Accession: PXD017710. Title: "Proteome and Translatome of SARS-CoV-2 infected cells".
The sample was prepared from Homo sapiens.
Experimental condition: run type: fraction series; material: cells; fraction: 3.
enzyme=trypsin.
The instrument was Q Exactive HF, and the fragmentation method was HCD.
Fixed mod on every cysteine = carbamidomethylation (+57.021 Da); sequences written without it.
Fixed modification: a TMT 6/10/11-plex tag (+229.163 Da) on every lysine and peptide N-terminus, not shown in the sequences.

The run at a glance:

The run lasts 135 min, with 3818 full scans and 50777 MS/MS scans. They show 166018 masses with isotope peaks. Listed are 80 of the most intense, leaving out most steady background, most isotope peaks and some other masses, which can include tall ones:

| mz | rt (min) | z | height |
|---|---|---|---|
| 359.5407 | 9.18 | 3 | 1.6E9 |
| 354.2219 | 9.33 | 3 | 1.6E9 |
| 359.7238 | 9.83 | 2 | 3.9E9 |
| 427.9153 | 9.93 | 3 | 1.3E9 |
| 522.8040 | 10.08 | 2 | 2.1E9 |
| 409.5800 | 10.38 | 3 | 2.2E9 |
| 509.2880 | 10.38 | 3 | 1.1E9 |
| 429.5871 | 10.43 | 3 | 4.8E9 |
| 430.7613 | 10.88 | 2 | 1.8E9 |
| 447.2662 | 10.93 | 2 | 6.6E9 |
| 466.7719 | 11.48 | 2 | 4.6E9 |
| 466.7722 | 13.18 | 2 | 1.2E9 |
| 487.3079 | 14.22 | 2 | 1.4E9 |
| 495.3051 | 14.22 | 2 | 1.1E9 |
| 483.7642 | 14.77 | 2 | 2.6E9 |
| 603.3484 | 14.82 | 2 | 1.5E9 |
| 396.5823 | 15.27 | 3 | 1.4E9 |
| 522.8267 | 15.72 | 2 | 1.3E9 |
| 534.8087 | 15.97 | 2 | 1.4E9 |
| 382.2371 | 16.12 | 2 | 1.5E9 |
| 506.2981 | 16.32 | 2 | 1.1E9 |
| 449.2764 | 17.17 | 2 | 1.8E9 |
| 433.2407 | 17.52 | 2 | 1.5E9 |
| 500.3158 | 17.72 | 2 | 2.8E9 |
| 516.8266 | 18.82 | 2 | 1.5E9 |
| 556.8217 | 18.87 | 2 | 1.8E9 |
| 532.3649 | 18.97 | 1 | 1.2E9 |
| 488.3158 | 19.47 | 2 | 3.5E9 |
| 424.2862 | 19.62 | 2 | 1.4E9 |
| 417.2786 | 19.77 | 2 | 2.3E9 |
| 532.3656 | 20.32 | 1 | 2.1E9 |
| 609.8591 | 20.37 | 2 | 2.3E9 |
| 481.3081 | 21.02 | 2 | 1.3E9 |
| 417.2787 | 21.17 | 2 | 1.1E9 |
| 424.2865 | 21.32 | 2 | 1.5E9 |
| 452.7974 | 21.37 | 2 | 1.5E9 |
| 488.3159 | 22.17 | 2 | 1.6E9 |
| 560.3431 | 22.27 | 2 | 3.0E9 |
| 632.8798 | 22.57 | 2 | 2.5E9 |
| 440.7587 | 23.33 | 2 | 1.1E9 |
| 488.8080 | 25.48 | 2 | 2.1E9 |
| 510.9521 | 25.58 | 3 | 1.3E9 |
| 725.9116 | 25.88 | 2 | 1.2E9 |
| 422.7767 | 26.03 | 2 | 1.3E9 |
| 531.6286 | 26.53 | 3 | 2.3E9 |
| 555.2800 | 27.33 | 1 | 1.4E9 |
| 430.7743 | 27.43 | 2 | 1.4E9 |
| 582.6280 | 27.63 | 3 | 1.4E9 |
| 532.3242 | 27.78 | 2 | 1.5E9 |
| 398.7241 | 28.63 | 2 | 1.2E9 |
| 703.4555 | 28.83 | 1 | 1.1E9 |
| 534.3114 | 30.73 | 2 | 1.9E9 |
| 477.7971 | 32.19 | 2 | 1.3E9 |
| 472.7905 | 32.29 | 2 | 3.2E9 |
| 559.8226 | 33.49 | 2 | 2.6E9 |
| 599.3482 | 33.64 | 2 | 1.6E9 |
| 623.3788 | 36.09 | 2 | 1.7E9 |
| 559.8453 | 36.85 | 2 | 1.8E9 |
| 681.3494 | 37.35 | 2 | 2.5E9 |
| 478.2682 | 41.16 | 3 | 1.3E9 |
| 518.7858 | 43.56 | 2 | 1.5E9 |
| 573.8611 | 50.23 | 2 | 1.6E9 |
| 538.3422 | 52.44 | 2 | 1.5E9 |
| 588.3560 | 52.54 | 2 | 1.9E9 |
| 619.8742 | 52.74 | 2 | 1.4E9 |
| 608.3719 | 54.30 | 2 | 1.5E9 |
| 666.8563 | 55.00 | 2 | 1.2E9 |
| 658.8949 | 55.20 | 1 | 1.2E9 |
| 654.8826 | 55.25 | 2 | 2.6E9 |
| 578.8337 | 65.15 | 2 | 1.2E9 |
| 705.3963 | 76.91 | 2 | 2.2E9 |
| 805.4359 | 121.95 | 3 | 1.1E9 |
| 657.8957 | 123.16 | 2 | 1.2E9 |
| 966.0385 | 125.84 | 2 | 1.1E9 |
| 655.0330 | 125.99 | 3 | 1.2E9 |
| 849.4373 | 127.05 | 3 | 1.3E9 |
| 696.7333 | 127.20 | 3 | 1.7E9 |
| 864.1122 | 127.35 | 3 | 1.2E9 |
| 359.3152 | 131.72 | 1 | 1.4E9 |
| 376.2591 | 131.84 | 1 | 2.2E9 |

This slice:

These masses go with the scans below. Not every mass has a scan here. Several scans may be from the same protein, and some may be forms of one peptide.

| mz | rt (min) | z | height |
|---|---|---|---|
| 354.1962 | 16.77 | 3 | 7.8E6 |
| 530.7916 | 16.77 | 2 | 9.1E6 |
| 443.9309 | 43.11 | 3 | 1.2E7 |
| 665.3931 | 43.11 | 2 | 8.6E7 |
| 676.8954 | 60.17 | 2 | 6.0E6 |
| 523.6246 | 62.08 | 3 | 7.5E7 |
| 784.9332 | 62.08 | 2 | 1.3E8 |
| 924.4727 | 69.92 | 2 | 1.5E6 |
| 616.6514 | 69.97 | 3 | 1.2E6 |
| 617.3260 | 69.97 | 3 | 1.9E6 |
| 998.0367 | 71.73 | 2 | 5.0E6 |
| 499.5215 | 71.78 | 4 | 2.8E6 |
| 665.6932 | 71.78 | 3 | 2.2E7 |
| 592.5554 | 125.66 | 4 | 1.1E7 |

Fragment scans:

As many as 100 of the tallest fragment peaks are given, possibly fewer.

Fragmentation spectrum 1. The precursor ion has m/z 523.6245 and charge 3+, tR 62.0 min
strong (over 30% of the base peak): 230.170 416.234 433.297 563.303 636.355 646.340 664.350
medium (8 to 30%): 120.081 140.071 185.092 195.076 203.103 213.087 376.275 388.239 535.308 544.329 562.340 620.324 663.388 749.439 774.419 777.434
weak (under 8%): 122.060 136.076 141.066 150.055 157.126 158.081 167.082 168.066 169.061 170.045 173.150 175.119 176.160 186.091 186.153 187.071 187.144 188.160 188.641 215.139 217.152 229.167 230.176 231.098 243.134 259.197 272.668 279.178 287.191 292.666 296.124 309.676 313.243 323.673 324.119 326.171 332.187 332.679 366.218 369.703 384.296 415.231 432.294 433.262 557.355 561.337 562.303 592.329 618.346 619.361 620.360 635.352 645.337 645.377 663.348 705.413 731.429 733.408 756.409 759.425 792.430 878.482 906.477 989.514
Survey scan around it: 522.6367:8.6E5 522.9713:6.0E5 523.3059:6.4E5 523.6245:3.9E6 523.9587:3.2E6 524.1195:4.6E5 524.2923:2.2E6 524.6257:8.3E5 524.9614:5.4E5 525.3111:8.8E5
Match: GEFTIETEGK (prob. 99%)
Source protein: Glycine--tRNA ligase (GARS1, P41250)
Matched peaks: 120.081 -> Imm-F, 169.061 -> EG-H2O internal, 187.071 -> EG internal, 187.144 -> TI-CO internal, 188.641 -> y1++, 203.103 -> ET-CO internal, 213.087 -> ET-H2O internal, 215.139 -> TI internal, 217.152 -> y2++, 230.170 -> intact tag, 231.098 -> ET internal, 243.134 -> IE internal, 259.197 -> a1, 272.668 -> y3-H2O++, 287.191 -> b1, 376.275 -> y1, 388.239 -> a2, 416.234 -> b2, 433.297 -> y2, 535.308 -> a3, 544.329 -> y3-H2O, 562.340 -> y3, 563.303 -> b3, 636.355 -> a4, 645.377 -> y4-H2O, 646.340 -> b4-H2O, 663.388 -> y4, 664.350 -> b4, 749.439 -> a5, 759.425 -> b5-H2O, 774.419 -> y5-H2O, 777.434 -> b5, 792.430 -> y5, 878.482 -> a6, 906.477 -> b6, 989.514 -> b7-H2O

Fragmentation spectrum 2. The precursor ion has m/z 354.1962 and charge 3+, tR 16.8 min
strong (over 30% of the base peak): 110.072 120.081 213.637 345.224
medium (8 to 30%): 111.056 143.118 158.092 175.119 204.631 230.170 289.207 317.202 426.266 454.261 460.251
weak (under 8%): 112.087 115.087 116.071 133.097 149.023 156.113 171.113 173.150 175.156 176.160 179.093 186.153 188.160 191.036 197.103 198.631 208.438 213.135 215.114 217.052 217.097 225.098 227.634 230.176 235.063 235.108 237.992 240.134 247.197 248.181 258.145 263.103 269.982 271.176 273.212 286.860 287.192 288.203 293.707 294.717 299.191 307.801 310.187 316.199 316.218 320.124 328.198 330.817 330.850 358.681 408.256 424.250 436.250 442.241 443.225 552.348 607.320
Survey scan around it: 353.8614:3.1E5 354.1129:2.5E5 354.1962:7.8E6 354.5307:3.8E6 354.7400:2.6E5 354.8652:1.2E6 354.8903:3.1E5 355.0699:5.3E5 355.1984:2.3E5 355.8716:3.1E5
Match: SHFDGIR (prob. 99%)
Source protein: Striatin (STRN, O43815)
Matched peaks: 110.072 -> Imm-H, 112.087 -> Imm-R-NH3, 120.081 -> Imm-F, 143.118 -> GI-CO internal, 158.092 -> y1-NH3, 171.113 -> GI internal, 175.119 -> y1, 227.634 -> b2++, 230.170 -> intact tag, 235.108 -> FD-CO internal, 263.103 -> FD internal, 271.176 -> y2-NH3, 288.203 -> y2, 289.207 -> a1, 317.202 -> b1, 320.124 -> FDG internal, 328.198 -> y3-NH3, 345.224 -> y3, 358.681 -> b4++, 426.266 -> a2, 436.250 -> b2-H2O, 442.241 -> y4-H2O, 443.225 -> y4-NH3, 454.261 -> b2, 460.251 -> y4, 607.320 -> y5

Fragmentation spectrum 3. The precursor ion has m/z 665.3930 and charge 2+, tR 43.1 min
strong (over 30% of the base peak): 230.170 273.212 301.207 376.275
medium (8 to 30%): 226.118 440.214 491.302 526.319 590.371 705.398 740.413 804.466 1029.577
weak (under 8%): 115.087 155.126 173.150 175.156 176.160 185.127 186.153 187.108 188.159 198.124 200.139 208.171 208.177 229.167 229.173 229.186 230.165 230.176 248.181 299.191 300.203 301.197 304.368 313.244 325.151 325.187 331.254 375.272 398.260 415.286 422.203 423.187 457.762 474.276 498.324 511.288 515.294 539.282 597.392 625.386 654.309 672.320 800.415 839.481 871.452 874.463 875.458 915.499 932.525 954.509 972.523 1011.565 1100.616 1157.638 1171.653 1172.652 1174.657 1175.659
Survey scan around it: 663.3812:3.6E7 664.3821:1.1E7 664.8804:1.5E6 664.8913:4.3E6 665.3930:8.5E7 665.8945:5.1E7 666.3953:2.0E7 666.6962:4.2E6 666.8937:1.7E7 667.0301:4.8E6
Match: APQVDVDK (prob. 99%)
Source protein: Glycine--tRNA ligase (GARS1, P41250)
Matched peaks: 198.124 -> PQ-CO internal, 226.118 -> PQ internal, 230.170 -> intact tag, 273.212 -> a1, 301.207 -> b1, 325.187 -> PQV internal, 376.275 -> y1, 398.260 -> b2, 440.214 -> PQVD internal, 457.762 -> y6-H2O++, 474.276 -> y2-NH3, 491.302 -> y2, 498.324 -> a3, 515.294 -> y7++, 526.319 -> b3, 539.282 -> PQVDV internal, 590.371 -> y3, 597.392 -> a4, 625.386 -> b4, 654.309 -> PQVDVD internal, 705.398 -> y4, 740.413 -> b5, 804.466 -> y5, 839.481 -> b6, 915.499 -> y6-NH3, 932.525 -> y6, 954.509 -> b7, 1011.565 -> y7-H2O, 1029.577 -> y7

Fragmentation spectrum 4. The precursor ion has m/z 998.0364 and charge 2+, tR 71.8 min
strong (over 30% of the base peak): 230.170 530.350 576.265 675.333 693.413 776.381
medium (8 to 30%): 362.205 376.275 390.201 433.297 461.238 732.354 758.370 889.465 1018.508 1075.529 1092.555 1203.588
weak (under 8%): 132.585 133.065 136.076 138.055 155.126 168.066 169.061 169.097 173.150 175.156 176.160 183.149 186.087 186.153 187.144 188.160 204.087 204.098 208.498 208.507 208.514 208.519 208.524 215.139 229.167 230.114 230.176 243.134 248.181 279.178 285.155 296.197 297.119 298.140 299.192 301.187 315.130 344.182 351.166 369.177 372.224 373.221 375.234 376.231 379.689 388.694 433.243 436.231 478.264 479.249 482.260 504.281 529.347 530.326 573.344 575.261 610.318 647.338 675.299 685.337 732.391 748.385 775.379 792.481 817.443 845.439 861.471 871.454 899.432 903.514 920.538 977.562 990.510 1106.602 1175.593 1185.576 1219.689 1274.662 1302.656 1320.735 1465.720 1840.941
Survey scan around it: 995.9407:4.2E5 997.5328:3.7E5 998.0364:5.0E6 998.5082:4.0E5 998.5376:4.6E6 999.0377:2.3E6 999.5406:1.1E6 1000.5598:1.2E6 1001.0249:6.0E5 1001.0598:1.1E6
Match: CADVTLEGQVYPGK (prob. 99%)
Source protein: LRP chaperone MESD (MESD, Q14696)
Matched peaks: 136.076 -> Imm-Y, 186.087 -> GQ internal, 187.144 -> TL-CO internal, 215.139 -> TL internal, 230.170 -> intact tag, 243.134 -> LE internal, 285.155 -> GQV internal, 297.119 -> EGQ-H2O internal, 315.130 -> EGQ internal, 344.182 -> TLE internal, 362.205 -> a1, 376.275 -> y1, 390.201 -> b1, 433.243 -> a2, 433.297 -> y2, 461.238 -> b2, 530.350 -> y3, 576.265 -> b3, 647.338 -> a4, 675.333 -> b4, 693.413 -> y4, 748.385 -> a5, 758.370 -> b5-H2O, 776.381 -> b5, 792.481 -> y5, 861.471 -> a6, 871.454 -> b6-H2O, 889.465 -> b6, 903.514 -> y6-NH3, 920.538 -> y6, 977.562 -> y7, 990.510 -> a7, 1018.508 -> b7, 1075.529 -> b8, 1106.602 -> y8, 1175.593 -> a9, 1185.576 -> b9-H2O, 1203.588 -> b9, 1219.689 -> y9, 1274.662 -> a10, 1302.656 -> b10, 1320.735 -> y10, 1465.720 -> b11

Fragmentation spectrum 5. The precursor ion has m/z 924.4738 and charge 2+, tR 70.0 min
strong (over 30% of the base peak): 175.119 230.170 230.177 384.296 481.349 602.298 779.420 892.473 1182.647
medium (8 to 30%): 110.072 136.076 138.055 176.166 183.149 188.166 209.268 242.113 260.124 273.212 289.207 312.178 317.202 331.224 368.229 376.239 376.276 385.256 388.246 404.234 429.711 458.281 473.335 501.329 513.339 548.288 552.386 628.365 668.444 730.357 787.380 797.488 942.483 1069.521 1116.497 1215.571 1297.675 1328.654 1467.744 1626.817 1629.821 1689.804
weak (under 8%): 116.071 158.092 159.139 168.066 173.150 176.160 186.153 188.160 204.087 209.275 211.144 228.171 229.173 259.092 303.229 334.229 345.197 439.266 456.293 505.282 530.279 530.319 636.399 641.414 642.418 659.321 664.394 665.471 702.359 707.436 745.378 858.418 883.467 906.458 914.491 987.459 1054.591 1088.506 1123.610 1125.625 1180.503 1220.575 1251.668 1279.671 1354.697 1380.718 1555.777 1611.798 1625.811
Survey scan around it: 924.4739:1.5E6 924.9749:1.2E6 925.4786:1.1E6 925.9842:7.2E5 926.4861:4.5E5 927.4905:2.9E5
Match: SSM[Oxidation]DGAGAEEVLAPLR (prob. 99%)
Source protein: Glycine--tRNA ligase (GARS1, P41250)
Matched peaks: 158.092 -> y1-NH3, 175.119 -> y1, 230.170 -> intact tag, 289.207 -> a1, 317.202 -> b1, 368.229 -> y3-NH3, 376.239 -> a2, 385.256 -> y3, 404.234 -> b2, 439.266 -> y4-NH3, 456.293 -> y4, 602.298 -> b4-CH4SO, 659.321 -> b5-CH4SO, 668.444 -> y6, 730.357 -> b6-CH4SO, 787.380 -> b7-CH4SO, 797.488 -> y7, 858.418 -> b8-CH4SO, 892.473 -> precursor-CH4SO++, 987.459 -> b9-CH4SO, 1054.591 -> y10, 1116.497 -> b10-CH4SO, 1125.625 -> y11, 1180.503 -> b10, 1182.647 -> y12, 1215.571 -> b11-CH4SO, 1279.671 -> y13-H2O, 1297.675 -> y13, 1328.654 -> b12-CH4SO, 1380.718 -> y14-CH4SO, 1467.744 -> y15-CH4SO

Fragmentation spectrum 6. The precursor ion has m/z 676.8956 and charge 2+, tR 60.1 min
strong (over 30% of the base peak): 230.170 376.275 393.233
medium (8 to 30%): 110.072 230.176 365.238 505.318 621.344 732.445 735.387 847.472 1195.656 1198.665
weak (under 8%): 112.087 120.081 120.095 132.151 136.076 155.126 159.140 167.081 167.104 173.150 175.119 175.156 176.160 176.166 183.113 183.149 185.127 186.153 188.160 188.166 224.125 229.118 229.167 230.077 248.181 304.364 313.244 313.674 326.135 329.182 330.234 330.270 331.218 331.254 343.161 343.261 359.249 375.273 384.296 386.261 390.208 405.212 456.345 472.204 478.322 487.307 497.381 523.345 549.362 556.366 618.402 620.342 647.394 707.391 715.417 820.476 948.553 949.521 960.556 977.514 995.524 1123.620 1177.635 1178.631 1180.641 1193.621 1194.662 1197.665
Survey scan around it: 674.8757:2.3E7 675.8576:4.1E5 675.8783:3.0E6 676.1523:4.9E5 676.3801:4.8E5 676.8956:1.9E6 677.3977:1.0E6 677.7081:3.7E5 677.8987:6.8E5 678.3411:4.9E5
Match: YIDNLEK (prob. 99%)
Source protein: Integrin alpha-6 (ITGA6, P23229)
Matched peaks: 136.076 -> Imm-Y, 229.118 -> ID internal, 230.077 -> DN internal, 230.170 -> intact tag, 343.161 -> IDN internal, 359.249 -> y1-NH3, 365.238 -> a1, 376.275 -> y1, 393.233 -> b1, 472.204 -> DNLE internal, 478.322 -> a2, 487.307 -> y2-H2O, 505.318 -> y2, 618.402 -> y3, 621.344 -> b3, 707.391 -> a4, 715.417 -> y4-NH3, 732.445 -> y4, 735.387 -> b4, 847.472 -> y5, 949.521 -> a6, 960.556 -> y6, 977.514 -> b6

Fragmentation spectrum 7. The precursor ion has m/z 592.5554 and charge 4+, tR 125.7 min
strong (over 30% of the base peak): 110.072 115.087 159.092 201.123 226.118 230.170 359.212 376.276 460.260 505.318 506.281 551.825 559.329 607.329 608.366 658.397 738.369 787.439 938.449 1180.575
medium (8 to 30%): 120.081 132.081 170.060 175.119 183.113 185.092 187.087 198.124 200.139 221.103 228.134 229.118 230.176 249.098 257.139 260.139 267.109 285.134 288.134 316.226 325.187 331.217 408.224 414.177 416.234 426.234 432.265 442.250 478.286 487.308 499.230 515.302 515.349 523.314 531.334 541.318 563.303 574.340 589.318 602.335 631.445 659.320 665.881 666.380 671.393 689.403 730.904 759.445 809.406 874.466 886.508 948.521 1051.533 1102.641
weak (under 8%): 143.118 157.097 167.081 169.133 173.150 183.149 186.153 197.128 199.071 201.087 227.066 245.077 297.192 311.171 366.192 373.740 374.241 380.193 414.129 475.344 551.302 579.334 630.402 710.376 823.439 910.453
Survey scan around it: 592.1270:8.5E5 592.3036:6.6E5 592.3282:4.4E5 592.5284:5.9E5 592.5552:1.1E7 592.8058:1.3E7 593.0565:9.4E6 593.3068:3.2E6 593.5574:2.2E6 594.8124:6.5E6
Match: EFTMAEIEHFVDPSEK (prob. 99%)
Source protein: Glycine--tRNA ligase (GARS1, P41250)
Matched peaks: 110.072 -> Imm-H, 120.081 -> Imm-F, 230.170 -> intact tag, 331.217 -> a1, 359.212 -> b1, 376.276 -> y1, 380.193 -> IEH internal, 414.177 -> EHF internal, 478.286 -> a2, 487.308 -> y2-H2O, 499.230 -> HFVD internal, 505.318 -> y2, 506.281 -> b2, 574.340 -> y3-H2O, 579.334 -> a3, 589.318 -> b3-H2O, 607.329 -> b3, 659.320 -> b9++, 671.393 -> y4-H2O, 689.403 -> y4, 710.376 -> a4, 738.369 -> b4, 809.406 -> b5, 910.453 -> a6, 938.449 -> b6, 1051.533 -> b7, 1180.575 -> b8

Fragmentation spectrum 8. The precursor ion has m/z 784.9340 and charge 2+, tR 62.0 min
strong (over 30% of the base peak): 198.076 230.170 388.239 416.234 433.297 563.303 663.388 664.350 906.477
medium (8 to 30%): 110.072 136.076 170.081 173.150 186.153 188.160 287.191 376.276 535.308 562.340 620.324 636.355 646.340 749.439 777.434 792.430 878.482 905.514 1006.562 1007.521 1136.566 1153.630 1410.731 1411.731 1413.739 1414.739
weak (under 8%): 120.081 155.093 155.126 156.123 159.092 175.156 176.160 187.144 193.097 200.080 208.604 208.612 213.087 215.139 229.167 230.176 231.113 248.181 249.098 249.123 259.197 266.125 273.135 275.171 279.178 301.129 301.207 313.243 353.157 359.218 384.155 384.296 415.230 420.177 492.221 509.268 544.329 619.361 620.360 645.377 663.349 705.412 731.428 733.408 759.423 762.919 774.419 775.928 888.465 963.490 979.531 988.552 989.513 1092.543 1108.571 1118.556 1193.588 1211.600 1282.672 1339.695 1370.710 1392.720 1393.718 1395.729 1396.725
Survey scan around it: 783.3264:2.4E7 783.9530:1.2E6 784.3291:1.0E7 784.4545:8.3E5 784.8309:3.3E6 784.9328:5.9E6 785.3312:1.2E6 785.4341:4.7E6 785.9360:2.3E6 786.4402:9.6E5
The same neutral mass as scan 1, in a different charge state and at about the same time. The peaks in common include that scan's b4, b5, b6, y1, y2, y3, y4 and y5.
Match: GEFTIETEGK (prob. 99%)
Source protein: Glycine--tRNA ligase (GARS1, P41250)
Matched peaks: 120.081 -> Imm-F, 187.144 -> TI-CO internal, 215.139 -> TI internal, 230.170 -> intact tag, 231.113 -> FT-H2O internal, 249.123 -> FT internal, 259.197 -> a1, 287.191 -> b1, 376.276 -> y1, 388.239 -> a2, 416.234 -> b2, 433.297 -> y2, 535.308 -> a3, 544.329 -> y3-H2O, 562.340 -> y3, 563.303 -> b3, 636.355 -> a4, 645.377 -> y4-H2O, 646.340 -> b4-H2O, 663.388 -> y4, 664.350 -> b4, 749.439 -> a5, 759.423 -> b5-H2O, 774.419 -> y5-H2O, 775.928 -> precursor-H2O++, 777.434 -> b5, 792.430 -> y5, 878.482 -> a6, 888.465 -> b6-H2O, 905.514 -> y6, 906.477 -> b6, 979.531 -> a7, 988.552 -> y7-H2O, 989.513 -> b7-H2O, 1006.562 -> y7, 1007.521 -> b7, 1108.571 -> a8, 1118.556 -> b8-H2O, 1136.566 -> b8, 1153.630 -> y8, 1193.588 -> b9, 1282.672 -> y9

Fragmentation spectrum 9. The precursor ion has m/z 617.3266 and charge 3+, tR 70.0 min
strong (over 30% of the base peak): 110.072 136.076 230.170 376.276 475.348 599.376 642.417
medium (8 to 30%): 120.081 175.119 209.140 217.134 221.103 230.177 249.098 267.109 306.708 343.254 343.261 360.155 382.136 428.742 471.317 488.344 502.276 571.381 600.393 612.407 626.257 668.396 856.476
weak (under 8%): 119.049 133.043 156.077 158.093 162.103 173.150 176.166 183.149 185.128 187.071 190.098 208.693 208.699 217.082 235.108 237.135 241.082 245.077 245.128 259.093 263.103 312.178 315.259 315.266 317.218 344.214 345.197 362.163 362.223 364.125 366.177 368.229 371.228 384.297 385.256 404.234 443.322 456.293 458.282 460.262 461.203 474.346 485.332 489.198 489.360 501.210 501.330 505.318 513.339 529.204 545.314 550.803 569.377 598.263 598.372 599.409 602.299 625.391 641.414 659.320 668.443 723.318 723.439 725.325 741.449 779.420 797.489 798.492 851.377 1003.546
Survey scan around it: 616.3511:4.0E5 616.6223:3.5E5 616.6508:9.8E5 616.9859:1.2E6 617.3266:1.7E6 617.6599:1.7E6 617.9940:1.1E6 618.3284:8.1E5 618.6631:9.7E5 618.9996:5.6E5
Match: SSM[Oxidation]DGAGAEEVLAPLR with an M+2 precursor (prob. 80%)
Source protein: Glycine--tRNA ligase (GARS1, P41250), if the peptide is right
Matched peaks: 158.093 -> y1-NH3, 175.119 -> y1, 230.170 -> intact tag, 368.229 -> y3-NH3, 385.256 -> y3, 404.234 -> b2, 456.293 -> y4, 569.377 -> y5, 602.299 -> b4-CH4SO, 659.320 -> b5-CH4SO, 668.443 -> y6, 723.318 -> b5, 797.489 -> y7, 798.492 -> y7 13C, 851.377 -> b7

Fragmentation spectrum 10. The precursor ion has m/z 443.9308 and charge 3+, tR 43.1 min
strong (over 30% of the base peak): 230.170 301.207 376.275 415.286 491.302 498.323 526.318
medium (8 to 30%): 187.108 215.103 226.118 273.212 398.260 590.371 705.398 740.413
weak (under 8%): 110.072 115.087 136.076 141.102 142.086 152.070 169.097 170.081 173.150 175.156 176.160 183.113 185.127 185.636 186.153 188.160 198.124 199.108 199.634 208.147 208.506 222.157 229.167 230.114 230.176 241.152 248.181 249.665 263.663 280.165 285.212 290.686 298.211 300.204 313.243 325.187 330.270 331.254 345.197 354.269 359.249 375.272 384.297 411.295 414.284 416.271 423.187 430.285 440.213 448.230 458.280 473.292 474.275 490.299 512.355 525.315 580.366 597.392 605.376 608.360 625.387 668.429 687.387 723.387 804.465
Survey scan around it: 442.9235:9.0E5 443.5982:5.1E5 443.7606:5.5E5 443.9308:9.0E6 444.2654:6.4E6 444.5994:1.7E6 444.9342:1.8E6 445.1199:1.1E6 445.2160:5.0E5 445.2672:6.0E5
Same neutral mass as scan 3, at another charge and at about the same time. Recurring here: scan 3's b3, b4, b5, y1, y2, y3, y4 and y5.
Match: APQVDVDK (prob. 99%)
Source protein: Glycine--tRNA ligase (GARS1, P41250)
Matched peaks: 187.108 -> VD-CO internal, 198.124 -> PQ-CO internal, 215.103 -> VD internal, 226.118 -> PQ internal, 230.170 -> intact tag, 273.212 -> a1, 301.207 -> b1, 325.187 -> PQV internal, 359.249 -> y1-NH3, 376.275 -> y1, 398.260 -> b2, 440.213 -> PQVD internal, 473.292 -> y2-H2O, 474.275 -> y2-NH3, 491.302 -> y2, 498.323 -> a3, 526.318 -> b3, 590.371 -> y3, 597.392 -> a4, 608.360 -> b4-NH3, 625.387 -> b4, 687.387 -> y4-H2O, 705.398 -> y4, 723.387 -> b5-NH3, 740.413 -> b5, 804.465 -> y5

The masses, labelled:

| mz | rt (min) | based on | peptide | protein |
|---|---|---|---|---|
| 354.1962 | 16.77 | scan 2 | SHFDGIR | STRN |
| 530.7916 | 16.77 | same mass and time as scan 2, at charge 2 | SHFDGIR | STRN |
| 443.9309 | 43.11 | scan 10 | APQVDVDK | GARS1 |
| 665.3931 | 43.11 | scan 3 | APQVDVDK | GARS1 |
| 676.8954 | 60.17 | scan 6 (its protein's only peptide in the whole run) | YIDNLEK | ITGA6 (rests on one peptide) |
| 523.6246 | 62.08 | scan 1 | GEFTIETEGK | GARS1 |
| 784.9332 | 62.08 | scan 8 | GEFTIETEGK | GARS1 |
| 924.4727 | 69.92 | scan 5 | SSM[Oxidation]DGAGAEEVLAPLR | GARS1 |
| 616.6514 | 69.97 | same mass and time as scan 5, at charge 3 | SSM[Oxidation]DGAGAEEVLAPLR | GARS1 |
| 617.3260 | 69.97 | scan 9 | SSM[Oxidation]DGAGAEEVLAPLR with an M+2 precursor (uncertain) | GARS1, if the peptide is right |
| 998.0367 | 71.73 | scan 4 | CADVTLEGQVYPGK | MESD |
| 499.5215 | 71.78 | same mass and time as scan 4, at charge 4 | CADVTLEGQVYPGK | MESD |
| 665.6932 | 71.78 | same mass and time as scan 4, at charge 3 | CADVTLEGQVYPGK | MESD |
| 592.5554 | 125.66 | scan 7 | EFTMAEIEHFVDPSEK | GARS1 |

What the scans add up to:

- Scans 1, 3, 5, 7, 8 and 10: 4 peptides of Glycine--tRNA ligase (GARS1, P41250). These scans cover residues 53-68, 86-93, 345-360 and 538-547 of its 739 residues. Scan 9 may belong here too.